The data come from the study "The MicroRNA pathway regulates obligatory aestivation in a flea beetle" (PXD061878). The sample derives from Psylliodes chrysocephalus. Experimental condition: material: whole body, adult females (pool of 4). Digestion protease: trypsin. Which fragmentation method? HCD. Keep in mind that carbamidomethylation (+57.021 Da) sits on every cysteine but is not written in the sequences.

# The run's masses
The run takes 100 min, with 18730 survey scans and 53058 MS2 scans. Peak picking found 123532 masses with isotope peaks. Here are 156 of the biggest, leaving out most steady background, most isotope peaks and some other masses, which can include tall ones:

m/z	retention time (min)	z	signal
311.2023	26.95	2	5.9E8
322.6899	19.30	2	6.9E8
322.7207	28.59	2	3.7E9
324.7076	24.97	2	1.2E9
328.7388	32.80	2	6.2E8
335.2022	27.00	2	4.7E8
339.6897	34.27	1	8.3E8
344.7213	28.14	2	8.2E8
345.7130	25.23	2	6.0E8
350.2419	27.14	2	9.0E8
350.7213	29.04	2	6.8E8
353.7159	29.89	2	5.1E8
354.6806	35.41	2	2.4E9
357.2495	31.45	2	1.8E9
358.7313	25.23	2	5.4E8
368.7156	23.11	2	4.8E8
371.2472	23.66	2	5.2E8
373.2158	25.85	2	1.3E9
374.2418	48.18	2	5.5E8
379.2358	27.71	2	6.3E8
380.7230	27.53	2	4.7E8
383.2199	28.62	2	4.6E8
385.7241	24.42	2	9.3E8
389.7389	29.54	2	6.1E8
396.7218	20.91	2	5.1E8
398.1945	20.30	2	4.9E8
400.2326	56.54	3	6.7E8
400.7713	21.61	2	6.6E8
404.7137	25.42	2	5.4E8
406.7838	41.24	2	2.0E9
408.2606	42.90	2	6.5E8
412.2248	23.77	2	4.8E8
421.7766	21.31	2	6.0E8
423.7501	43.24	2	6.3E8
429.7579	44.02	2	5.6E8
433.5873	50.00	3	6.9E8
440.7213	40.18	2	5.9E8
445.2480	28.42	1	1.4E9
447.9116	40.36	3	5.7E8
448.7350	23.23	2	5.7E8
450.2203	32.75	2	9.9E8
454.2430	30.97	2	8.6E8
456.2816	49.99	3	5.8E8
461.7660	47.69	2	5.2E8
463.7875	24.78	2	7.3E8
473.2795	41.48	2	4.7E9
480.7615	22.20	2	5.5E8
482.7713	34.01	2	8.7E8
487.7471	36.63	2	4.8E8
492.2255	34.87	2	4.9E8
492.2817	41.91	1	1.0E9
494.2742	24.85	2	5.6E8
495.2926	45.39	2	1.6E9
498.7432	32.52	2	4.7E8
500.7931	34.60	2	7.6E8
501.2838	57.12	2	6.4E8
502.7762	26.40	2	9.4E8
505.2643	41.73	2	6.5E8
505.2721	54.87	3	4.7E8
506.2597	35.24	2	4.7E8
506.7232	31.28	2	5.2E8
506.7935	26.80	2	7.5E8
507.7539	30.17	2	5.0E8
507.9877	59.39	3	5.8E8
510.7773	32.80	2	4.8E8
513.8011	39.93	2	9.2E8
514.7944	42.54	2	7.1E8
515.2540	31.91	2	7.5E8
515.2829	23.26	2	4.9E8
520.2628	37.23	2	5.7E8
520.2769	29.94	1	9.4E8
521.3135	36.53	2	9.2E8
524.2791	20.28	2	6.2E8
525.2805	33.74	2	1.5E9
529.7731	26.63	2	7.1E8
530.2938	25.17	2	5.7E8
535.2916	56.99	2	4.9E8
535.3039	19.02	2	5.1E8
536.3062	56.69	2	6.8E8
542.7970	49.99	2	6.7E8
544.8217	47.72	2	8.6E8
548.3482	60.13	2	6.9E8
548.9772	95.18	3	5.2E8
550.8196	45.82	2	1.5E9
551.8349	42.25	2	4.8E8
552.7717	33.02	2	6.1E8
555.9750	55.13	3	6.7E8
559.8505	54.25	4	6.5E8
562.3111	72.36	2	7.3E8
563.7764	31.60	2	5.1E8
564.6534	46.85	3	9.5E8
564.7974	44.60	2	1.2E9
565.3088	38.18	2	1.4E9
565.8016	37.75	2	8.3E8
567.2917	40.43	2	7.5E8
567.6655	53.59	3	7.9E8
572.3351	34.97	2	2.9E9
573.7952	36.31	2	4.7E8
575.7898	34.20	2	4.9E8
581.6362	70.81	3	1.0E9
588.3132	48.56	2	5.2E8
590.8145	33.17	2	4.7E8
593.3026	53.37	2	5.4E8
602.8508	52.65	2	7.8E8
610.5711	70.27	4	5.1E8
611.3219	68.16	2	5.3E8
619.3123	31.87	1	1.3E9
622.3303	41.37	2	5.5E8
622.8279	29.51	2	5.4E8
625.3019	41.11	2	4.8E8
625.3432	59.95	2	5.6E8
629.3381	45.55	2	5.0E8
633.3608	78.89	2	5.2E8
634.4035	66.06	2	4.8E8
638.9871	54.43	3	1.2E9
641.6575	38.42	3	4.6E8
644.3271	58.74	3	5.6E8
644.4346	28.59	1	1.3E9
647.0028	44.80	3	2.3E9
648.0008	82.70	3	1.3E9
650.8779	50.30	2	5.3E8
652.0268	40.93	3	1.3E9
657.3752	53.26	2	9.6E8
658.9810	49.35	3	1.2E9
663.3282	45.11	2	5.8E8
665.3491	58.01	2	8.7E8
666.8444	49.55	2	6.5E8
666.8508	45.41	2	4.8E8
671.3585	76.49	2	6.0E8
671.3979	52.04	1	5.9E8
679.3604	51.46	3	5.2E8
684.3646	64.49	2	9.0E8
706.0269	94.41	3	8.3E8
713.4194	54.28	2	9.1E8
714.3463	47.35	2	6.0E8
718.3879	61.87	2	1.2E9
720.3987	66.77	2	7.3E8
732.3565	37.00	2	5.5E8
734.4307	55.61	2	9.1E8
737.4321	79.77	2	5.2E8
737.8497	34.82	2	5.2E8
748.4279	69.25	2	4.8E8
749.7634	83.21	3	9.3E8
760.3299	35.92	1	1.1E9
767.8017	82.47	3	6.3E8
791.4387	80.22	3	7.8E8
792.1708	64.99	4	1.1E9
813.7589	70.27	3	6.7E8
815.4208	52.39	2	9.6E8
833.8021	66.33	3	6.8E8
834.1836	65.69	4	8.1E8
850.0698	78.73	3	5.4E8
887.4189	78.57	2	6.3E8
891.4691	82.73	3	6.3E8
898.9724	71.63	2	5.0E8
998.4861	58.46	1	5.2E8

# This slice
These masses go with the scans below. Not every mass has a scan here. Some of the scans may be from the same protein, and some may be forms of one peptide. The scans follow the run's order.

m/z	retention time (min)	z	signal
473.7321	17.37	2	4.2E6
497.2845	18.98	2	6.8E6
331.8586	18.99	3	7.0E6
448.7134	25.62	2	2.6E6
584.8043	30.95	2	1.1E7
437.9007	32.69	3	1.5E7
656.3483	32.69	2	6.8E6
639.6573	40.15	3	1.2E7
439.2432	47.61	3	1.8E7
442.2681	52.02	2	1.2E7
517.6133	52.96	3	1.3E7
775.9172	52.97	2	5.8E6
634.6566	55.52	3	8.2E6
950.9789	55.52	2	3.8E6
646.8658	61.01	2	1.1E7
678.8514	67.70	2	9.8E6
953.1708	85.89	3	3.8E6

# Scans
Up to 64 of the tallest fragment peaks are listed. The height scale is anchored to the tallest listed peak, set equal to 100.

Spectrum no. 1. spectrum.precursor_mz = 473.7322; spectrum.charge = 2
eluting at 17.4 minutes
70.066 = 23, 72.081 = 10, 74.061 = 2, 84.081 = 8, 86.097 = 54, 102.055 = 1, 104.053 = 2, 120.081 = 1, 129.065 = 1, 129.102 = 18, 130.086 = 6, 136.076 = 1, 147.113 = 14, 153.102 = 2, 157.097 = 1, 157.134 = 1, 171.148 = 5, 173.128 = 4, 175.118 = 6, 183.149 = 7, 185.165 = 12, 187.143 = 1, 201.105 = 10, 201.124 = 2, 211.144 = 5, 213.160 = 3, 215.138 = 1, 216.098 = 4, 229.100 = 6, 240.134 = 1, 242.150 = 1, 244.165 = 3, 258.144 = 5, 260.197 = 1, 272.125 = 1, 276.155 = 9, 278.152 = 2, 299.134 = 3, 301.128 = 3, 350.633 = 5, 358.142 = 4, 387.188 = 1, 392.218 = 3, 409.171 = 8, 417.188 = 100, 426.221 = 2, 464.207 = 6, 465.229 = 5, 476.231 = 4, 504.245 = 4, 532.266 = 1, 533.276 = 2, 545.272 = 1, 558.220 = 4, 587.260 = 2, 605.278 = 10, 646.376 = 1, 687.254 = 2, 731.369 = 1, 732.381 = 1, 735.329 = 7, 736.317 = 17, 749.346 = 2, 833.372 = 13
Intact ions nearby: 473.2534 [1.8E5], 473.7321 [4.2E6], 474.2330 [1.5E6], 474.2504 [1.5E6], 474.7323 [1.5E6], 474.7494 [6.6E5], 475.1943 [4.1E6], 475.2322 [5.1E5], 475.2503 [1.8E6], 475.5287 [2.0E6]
Possible peptides:
1) IPMEAEEK, secure
Fragment ions:
  70.066 immonium P
  84.081 immonium K-NH3
  86.097 immonium L/I
  102.055 immonium E
  104.053 immonium M
  129.102 y1-H2O
  130.086 y1-NH3
  147.113 y1
  183.149 a2
  201.105 int. PM-CO
  211.144 b2
  229.100 int. PM
  258.144 y2-H2O
  276.155 y2
  358.142 int. PME
  387.188 y3-H2O
  417.188 y7(2+)
  476.231 y4
  558.220 int. PMEAE
  605.278 y5
  736.317 y6
  833.372 y7

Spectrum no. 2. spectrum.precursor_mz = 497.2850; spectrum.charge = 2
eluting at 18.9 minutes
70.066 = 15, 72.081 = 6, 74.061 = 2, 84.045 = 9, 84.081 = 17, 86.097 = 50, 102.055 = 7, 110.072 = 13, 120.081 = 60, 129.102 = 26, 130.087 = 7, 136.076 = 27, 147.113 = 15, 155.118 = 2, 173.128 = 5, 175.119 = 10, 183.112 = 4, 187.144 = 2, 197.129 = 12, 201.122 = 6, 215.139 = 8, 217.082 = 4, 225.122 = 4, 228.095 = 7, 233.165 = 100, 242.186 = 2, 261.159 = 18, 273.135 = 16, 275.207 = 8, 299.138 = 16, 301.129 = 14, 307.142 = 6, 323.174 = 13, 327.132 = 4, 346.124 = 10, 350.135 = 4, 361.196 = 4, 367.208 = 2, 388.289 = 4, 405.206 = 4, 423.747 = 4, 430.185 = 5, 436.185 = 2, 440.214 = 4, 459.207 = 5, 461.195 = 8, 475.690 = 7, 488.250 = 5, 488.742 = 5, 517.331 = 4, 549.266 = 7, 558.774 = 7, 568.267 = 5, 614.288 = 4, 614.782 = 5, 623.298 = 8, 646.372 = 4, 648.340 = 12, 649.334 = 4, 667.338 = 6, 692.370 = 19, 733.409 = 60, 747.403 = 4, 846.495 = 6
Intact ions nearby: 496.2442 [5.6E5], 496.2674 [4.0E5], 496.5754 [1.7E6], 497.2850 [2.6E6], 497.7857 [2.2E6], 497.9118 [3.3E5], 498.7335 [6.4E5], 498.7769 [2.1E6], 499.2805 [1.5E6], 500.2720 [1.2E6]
Possible peptides:
1) FISEELKK, secure
Fragment ions:
  84.045 immonium E-H2O
  84.081 immonium K-NH3
  86.097 immonium L/I
  102.055 immonium E
  120.081 immonium F
  129.102 y1-H2O
  130.087 y1-NH3
  147.113 y1
  173.128 int. IS-CO
  183.112 int. IS-H2O
  201.122 int. IS
  217.082 int. SE
  233.165 a2
  242.186 int. LK
  261.159 b2
  275.207 y2
  346.124 int. SEE
  367.208 y6(2+)
  388.289 y3
  423.747 y7(2+)
  459.207 int. ISEE
  517.331 y4
  646.372 y5
  733.409 y6
  846.495 y7

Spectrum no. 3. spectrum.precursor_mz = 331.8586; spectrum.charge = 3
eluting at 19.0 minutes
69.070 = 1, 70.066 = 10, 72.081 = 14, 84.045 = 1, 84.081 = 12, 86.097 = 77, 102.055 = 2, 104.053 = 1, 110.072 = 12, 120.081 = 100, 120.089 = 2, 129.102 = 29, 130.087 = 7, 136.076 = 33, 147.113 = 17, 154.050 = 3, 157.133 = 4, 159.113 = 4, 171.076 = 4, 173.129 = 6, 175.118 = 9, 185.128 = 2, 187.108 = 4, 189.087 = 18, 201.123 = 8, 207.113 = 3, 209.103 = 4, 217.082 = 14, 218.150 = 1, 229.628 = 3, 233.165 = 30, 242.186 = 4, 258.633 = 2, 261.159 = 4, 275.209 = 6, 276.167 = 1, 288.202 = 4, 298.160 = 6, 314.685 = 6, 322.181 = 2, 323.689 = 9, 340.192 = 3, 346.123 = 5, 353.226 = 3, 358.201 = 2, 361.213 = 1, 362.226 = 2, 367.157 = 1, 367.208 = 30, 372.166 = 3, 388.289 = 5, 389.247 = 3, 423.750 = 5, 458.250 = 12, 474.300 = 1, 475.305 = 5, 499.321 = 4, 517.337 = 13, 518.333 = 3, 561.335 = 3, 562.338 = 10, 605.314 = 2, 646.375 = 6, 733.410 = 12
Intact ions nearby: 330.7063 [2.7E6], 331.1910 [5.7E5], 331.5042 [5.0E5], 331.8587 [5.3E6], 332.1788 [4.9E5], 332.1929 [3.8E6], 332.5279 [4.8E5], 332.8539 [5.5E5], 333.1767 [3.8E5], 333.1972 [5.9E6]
Same neutral mass as scan 2, at another charge and at about the same time. Recurring here: scan 2's y1, y2, y3, y4, y5, y6, y6(2+) and y7(2+).
Possible peptides:
1) FISEELKK, secure
Fragment ions:
  84.045 immonium E-H2O
  84.081 immonium K-NH3
  86.097 immonium L/I
  102.055 immonium E
  120.081 immonium F
  129.102 y1-H2O
  130.087 y1-NH3
  147.113 y1
  173.129 int. IS-CO
  189.087 int. SE-CO
  201.123 int. IS
  217.082 int. SE
  233.165 a2
  242.186 int. LK
  261.159 b2
  275.209 y2
  314.685 y5-H2O(2+)
  323.689 y5(2+)
  346.123 int. SEE
  358.201 y6-H2O(2+)
  367.208 y6(2+)
  388.289 y3
  423.750 y7(2+)
  499.321 y4-H2O
  517.337 y4
  646.375 y5
  733.410 y6

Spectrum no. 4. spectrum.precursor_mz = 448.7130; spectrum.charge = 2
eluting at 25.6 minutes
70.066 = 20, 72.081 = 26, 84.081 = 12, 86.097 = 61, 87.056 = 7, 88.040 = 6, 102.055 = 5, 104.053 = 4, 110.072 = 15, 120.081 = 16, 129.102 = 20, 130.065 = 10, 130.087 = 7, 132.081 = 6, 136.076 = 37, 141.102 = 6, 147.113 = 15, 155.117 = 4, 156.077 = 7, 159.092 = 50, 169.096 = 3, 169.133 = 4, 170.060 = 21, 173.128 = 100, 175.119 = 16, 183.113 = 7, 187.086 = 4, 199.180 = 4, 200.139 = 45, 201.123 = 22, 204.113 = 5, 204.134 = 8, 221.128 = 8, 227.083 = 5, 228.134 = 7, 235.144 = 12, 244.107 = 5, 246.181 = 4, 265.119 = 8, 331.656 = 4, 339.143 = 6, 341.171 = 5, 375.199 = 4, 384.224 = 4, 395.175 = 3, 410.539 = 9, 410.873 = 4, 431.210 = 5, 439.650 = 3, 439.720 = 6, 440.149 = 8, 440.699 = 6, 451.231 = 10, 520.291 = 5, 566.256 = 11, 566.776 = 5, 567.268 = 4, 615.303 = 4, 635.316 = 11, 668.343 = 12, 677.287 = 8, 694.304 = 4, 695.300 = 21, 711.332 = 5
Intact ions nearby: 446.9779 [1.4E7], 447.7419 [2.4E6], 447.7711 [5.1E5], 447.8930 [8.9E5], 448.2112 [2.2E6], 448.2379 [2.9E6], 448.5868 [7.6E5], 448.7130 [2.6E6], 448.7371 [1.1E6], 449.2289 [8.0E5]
Possible peptides:
1) SLEDFER isolated at M+1, probable
Fragment ions:
  86.097 immonium L/I
  88.040 immonium D
  102.055 immonium E
  120.081 immonium F
  173.128 a2
  175.119 y1
  183.113 b2-H2O
  201.123 b2
  451.231 y3
  566.256 y4
  677.287 y5-H2O
  695.300 y5

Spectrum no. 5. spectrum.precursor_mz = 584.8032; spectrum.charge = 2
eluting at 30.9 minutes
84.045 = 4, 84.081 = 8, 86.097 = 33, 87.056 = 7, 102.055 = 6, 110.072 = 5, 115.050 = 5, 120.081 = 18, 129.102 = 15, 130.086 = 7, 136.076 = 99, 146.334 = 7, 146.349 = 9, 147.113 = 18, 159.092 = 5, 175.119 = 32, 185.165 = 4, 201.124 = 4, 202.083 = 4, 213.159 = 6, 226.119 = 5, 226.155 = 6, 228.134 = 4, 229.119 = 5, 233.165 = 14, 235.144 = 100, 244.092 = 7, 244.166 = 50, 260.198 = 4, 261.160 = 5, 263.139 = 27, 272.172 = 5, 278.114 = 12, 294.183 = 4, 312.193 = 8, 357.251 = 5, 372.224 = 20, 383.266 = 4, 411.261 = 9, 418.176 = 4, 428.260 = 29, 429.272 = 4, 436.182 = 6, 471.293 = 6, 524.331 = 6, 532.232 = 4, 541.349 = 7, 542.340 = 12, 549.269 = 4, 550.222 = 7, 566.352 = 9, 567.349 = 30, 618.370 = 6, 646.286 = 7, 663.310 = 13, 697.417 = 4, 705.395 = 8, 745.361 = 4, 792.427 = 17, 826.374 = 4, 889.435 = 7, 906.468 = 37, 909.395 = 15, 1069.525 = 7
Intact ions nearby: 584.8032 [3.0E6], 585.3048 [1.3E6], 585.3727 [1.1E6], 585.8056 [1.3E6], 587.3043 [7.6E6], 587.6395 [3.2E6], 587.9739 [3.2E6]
Possible peptides:
1) VYNSSFNIPK, secure
Fragment ions:
  84.081 immonium K-NH3
  86.097 immonium L/I
  87.056 immonium N
  120.081 immonium F
  129.102 y1-H2O
  130.086 y1-NH3
  136.076 immonium Y
  147.113 y1
  202.083 int. NS
  226.155 y2-H2O
  228.134 int. NI
  235.144 a2
  244.166 y2
  263.139 b2
  278.114 int. YN
  357.251 y3
  436.182 int. NSSF
  471.293 y4
  705.395 y6
  792.427 y7
  889.435 y8-NH3
  906.468 y8
  1069.525 y9

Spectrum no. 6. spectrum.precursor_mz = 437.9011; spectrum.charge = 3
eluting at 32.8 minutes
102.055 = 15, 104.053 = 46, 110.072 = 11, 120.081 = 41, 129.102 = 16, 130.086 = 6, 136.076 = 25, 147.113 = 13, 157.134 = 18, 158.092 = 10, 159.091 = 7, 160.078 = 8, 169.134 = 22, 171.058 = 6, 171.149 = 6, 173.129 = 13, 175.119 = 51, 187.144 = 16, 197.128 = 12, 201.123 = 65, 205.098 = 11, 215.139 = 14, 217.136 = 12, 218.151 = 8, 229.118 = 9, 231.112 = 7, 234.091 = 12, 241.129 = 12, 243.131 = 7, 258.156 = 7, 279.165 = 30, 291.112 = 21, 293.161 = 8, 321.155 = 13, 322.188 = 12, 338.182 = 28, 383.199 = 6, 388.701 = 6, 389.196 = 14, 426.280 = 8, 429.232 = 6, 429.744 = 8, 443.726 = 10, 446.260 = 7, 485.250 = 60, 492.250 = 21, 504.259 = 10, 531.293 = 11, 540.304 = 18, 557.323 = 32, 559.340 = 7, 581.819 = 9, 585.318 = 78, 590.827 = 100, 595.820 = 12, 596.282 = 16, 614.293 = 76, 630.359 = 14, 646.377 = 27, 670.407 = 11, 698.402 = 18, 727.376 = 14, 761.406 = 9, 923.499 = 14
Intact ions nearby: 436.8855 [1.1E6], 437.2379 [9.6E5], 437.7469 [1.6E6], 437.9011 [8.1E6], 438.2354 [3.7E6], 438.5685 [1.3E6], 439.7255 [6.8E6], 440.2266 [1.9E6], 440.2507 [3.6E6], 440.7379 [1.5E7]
Possible peptides:
1) MTRPVIEFYR, secure
Fragment ions:
  102.055 immonium E
  104.053 immonium M
  120.081 immonium F
  136.076 immonium Y
  158.092 y1-NH3
  169.134 int. PV-CO
  175.119 y1
  197.128 int. PV
  205.098 a2
  243.131 y3(2+)
  258.156 int. TR
  293.161 b5(2+)
  321.155 y2-NH3
  338.182 y2
  389.196 b3
  485.250 y3
  531.293 y8-H2O(2+)
  540.304 y8(2+)
  557.323 a5
  581.819 y9-H2O(2+)
  585.318 b5
  590.827 y9(2+)
  596.282 y4-H2O
  614.293 y4
  670.407 a6
  698.402 b6
  727.376 y5
  923.499 y7

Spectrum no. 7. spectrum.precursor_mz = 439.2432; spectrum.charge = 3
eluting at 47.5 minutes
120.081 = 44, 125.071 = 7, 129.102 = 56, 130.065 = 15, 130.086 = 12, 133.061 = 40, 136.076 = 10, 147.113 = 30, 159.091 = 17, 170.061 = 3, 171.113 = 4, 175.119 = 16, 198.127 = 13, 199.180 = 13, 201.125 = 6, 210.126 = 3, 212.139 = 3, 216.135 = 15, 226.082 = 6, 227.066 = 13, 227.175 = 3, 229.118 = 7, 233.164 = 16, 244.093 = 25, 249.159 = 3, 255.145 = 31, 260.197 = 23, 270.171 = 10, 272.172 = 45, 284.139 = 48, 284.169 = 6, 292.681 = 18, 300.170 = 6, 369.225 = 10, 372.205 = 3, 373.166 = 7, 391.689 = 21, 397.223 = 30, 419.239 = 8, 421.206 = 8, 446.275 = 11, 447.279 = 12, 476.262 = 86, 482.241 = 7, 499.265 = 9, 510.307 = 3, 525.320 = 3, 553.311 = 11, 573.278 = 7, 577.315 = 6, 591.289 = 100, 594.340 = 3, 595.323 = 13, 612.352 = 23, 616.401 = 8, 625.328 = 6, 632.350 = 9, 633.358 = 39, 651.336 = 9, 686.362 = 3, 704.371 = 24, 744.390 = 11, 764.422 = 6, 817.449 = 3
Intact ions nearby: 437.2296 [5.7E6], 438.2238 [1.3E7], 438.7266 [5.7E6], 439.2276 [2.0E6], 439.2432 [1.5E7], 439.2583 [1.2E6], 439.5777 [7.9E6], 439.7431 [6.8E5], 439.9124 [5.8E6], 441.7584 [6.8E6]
Possible peptides:
1) SKPWLLDGFPR, secure
Fragment ions:
  120.081 immonium F
  159.091 immonium W
  175.119 y1
  198.127 b2-H2O
  199.180 int. LL-CO
  201.125 int. LD-CO
  210.126 y3(2+)
  216.135 b2
  227.175 int. LL
  229.118 int. LD
  255.145 y2-NH3
  272.172 y2
  284.139 int. PW
  300.170 int. WL
  397.223 int. PWL
  419.239 y3
  476.262 y4
  482.241 b4-NH3
  499.265 b4
  510.307 int. PWLL
  525.320 int. KPWL
  573.278 y5-H2O
  591.289 y5
  594.340 b5-H2O
  595.323 b5-NH3
  612.352 b5
  686.362 y6-H2O
  704.371 y6
  817.449 y7

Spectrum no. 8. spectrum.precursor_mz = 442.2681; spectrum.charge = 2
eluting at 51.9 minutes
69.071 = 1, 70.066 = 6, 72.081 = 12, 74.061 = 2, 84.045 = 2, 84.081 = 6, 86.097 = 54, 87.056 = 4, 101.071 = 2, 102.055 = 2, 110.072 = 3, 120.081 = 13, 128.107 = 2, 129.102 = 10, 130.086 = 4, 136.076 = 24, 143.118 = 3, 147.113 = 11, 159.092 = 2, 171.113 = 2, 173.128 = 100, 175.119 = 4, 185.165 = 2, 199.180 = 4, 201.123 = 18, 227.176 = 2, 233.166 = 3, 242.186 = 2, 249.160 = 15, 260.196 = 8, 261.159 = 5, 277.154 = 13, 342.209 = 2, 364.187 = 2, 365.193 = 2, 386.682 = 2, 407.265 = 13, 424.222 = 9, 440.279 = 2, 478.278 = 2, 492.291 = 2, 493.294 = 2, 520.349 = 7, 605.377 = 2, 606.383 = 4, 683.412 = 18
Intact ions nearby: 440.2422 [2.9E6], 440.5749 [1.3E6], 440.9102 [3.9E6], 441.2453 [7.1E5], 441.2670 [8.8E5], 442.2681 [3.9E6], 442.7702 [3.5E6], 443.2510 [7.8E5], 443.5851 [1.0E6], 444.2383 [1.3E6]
Possible peptides:
1) SLYIFLK, secure
Fragment ions:
  84.081 immonium K-NH3
  86.097 immonium L/I
  120.081 immonium F
  129.102 y1-H2O
  130.086 y1-NH3
  136.076 immonium Y
  147.113 y1
  173.128 a2
  201.123 b2
  233.166 int. IF-CO
  242.186 y2-H2O
  249.160 int. LY-CO
  260.196 y2
  261.159 int. IF
  277.154 int. LY
  342.209 y5(2+)
  364.187 b3
  407.265 y3
  424.222 int. YIF
  520.349 y4
  683.412 y5

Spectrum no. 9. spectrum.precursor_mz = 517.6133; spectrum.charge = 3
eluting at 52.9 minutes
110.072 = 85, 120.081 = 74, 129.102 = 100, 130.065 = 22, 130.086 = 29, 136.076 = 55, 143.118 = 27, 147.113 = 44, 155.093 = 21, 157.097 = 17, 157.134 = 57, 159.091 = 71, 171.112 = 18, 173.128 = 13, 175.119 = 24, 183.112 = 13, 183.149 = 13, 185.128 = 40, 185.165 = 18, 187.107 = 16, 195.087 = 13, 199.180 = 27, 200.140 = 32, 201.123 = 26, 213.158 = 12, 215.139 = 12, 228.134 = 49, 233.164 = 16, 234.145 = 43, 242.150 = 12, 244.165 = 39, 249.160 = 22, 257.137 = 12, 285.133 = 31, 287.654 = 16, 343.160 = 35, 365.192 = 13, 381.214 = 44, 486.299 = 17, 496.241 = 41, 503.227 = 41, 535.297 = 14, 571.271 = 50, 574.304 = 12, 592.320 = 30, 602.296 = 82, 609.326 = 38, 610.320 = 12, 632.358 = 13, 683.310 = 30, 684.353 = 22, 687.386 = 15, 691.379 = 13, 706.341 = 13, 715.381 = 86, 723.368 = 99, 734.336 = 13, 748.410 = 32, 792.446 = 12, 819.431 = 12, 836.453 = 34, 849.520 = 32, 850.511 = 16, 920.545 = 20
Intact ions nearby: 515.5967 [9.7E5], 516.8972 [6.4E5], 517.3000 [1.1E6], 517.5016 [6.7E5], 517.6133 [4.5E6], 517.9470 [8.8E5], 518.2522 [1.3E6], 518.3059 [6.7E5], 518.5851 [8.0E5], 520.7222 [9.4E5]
Possible peptides:
1) KMQDVLINLDFSK, secure
Fragment ions:
  120.081 immonium F
  129.102 y1-H2O
  130.086 y1-NH3
  147.113 y1
  234.145 y2
  343.160 int. QDV
  381.214 y3
  496.241 y4
  503.227 b4
  574.304 a5
  602.296 b5
  609.326 y5
  687.386 a6
  706.341 y6-NH3
  715.381 b6
  723.368 y6
  819.431 y7-NH3
  836.453 y7

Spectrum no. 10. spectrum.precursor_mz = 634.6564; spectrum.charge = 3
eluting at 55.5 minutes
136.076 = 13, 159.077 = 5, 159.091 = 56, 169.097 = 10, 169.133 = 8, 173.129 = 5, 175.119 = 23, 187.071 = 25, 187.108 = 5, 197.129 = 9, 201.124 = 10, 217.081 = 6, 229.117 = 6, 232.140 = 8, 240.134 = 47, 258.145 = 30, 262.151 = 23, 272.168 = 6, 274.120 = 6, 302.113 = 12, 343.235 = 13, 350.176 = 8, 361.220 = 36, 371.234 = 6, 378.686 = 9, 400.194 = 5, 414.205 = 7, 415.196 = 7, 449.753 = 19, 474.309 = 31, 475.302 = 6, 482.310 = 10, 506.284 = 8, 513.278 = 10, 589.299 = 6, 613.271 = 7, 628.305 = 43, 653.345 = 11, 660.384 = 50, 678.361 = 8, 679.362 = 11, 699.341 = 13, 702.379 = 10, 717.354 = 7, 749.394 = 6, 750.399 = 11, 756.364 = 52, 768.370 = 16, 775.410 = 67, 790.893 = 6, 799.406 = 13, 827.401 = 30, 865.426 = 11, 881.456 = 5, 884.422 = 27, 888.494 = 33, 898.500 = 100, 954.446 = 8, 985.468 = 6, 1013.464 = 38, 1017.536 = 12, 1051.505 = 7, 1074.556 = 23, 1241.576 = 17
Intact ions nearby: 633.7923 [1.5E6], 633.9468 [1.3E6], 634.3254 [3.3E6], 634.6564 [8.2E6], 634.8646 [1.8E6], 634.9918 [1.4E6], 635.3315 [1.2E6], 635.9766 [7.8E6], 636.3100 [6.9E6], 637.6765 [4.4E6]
Possible peptides:
1) RGEGIDAGAGELDWIVSR isolated at M+1, secure
Fragment ions:
  159.077 int. GE-CO
  159.091 immonium W
  169.097 int. VS-H2O
  175.119 y1
  187.071 int. GE
  187.108 int. VS
  201.124 int. ID-CO
  229.117 int. ID
  262.151 y2
  274.120 int. DW-CO
  302.113 int. DW
  350.176 b7(2+)
  361.220 y3
  378.686 b8(2+)
  400.194 b4
  414.205 b9(2+)
  415.196 int. LDW
  513.278 b5
  628.305 b6
  660.384 y5
  699.341 b7
  756.364 b8
  775.410 y6
  799.406 a9
  827.401 b9
  884.422 b10
  888.494 y7
  985.468 a11
  1013.464 b11
  1017.536 y8
  1074.556 y9
  1241.576 b13

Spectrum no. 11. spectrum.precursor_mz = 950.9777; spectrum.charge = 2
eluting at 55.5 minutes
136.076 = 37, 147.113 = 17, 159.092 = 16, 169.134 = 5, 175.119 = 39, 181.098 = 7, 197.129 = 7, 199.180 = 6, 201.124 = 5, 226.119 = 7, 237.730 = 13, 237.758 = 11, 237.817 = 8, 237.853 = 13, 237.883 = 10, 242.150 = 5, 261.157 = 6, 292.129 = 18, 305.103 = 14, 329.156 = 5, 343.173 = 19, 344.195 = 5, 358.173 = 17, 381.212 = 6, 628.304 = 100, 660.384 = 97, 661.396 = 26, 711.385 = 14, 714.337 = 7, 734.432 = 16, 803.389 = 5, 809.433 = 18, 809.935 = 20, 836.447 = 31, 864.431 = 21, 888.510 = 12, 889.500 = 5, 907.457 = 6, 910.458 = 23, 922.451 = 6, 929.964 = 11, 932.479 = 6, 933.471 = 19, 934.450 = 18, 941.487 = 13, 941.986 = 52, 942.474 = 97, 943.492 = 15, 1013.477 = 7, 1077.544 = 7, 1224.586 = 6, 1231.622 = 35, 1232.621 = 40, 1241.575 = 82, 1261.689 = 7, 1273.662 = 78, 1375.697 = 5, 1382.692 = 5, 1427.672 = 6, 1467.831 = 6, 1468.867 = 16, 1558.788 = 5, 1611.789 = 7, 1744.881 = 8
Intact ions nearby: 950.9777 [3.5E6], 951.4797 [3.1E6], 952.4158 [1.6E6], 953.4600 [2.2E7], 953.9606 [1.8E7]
Possible peptides:
1) RGEGIDAGAGELDWIVSR, probable
Fragment ions:
  159.092 immonium W
  175.119 y1
  343.173 b3
  344.195 y3-NH3
  628.304 b6
  660.384 y5
  714.337 b14(2+)
  864.431 y17-NH3(2+)
  888.510 y7
  941.986 precursor-H2O(2+)
  942.474 precursor-NH3(2+)
  1013.477 b11
  1241.575 b13
  1273.662 y12
  1427.672 b14
  1558.788 y15
  1744.881 y17

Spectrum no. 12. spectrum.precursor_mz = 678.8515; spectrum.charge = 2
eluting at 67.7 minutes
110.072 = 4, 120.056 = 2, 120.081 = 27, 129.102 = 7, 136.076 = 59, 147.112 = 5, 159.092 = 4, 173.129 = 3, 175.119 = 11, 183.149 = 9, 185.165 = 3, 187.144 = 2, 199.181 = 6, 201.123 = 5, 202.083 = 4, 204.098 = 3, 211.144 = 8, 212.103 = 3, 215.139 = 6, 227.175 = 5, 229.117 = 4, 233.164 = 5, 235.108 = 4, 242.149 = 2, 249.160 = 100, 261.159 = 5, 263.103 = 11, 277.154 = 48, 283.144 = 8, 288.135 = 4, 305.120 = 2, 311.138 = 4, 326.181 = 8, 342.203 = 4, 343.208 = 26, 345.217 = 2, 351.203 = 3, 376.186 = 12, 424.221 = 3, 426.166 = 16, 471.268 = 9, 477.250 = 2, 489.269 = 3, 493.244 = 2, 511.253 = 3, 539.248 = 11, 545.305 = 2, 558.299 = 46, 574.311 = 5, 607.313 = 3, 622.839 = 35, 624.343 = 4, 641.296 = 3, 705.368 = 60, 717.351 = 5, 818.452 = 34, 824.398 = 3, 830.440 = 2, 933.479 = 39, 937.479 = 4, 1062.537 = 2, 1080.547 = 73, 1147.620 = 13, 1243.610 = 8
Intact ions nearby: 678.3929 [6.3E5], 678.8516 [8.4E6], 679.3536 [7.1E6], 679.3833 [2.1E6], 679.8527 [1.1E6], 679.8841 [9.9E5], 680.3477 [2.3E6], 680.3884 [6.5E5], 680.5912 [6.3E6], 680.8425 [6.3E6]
Possible peptides:
1) LYFDLFSQPAR, secure
Fragment ions:
  120.081 immonium F
  136.076 immonium Y
  175.119 y1
  201.123 int. DL-CO
  229.117 int. DL
  233.164 int. LF-CO
  235.108 int. FS
  249.160 a2
  261.159 int. LF
  263.103 int. FD
  277.154 b2
  283.144 int. YF-CO
  311.138 int. YF
  326.181 y3-NH3
  343.208 y3
  376.186 int. FDL
  424.221 b3
  426.166 int. YFD
  471.268 y4
  511.253 a4
  539.248 b4
  558.299 y5
  705.368 y6
  818.452 y7
  933.479 y8
  1062.537 y9-H2O
  1080.547 y9
  1243.610 y10

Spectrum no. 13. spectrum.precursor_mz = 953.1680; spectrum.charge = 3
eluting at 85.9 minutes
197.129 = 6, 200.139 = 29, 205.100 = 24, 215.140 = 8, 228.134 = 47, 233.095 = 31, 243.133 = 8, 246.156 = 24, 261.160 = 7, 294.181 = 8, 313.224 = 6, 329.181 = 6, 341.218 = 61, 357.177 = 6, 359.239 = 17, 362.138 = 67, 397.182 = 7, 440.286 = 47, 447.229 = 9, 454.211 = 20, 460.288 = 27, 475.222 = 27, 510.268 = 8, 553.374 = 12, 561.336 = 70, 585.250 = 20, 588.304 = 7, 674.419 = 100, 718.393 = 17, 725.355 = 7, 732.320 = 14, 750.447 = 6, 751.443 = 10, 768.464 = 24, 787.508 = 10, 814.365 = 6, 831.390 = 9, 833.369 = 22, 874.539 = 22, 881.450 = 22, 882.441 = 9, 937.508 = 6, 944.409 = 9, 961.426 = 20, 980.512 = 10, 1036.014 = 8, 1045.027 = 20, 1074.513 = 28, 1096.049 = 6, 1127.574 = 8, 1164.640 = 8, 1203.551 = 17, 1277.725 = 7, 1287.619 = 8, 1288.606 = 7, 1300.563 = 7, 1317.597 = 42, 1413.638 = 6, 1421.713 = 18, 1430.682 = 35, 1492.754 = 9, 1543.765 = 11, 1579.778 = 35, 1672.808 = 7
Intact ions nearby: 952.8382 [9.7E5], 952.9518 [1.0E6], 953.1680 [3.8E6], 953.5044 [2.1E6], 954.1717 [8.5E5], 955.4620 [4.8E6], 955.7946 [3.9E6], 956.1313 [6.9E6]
Possible peptides: unassigned

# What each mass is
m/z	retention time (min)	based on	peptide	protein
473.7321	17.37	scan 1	IPMEAEEK	Achaete scute target 1 (A0A9P0CJ58)
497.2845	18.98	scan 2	FISEELKK	Adk3
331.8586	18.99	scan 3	FISEELKK	Adk3
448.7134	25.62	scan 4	SLEDFER isolated at M+1	glutathione transferase (A0A9P0GAZ6)
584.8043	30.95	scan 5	VYNSSFNIPK	Adk3
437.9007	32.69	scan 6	MTRPVIEFYR	Adk3
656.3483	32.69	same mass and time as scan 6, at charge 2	MTRPVIEFYR	Adk3
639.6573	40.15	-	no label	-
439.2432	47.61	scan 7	SKPWLLDGFPR	Adk3
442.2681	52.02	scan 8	SLYIFLK	glutathione transferase (A0A9P0GAZ6)
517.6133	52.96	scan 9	KMQDVLINLDFSK	Achaete scute target 1 (A0A9P0CJ58)
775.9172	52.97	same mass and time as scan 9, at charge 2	KMQDVLINLDFSK	Achaete scute target 1 (A0A9P0CJ58)
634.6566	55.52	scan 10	RGEGIDAGAGELDWIVSR isolated at M+1	Achaete scute target 1 (A0A9P0CJ58)
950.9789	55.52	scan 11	RGEGIDAGAGELDWIVSR	Achaete scute target 1 (A0A9P0CJ58)
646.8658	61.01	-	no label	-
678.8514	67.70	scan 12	LYFDLFSQPAR	glutathione transferase (A0A9P0GAZ6)
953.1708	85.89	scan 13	no label	-

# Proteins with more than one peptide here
- Scans 1, 9, 10 and 11: 3 peptides of Achaete scute target 1 (PSYICH_LOCUS4680, A0A9P0CJ58). These scans cover residues 355-367, 394-401 and 429-446 of its 547 residues.
- Scans 2, 3, 5, 6 and 7: 4 peptides of GTP:AMP phosphotransferase, mitochondrial (Adk3, A0A9P0CI29). These scans cover residues 71-78, 81-91, 134-143 and 176-185 of its 219 residues.
- Scans 4, 8 and 12: 3 peptides of glutathione transferase (PSYICH_LOCUS5265, A0A9P0GAZ6). These scans cover residues 5-22 and 144-150 of its 229 residues.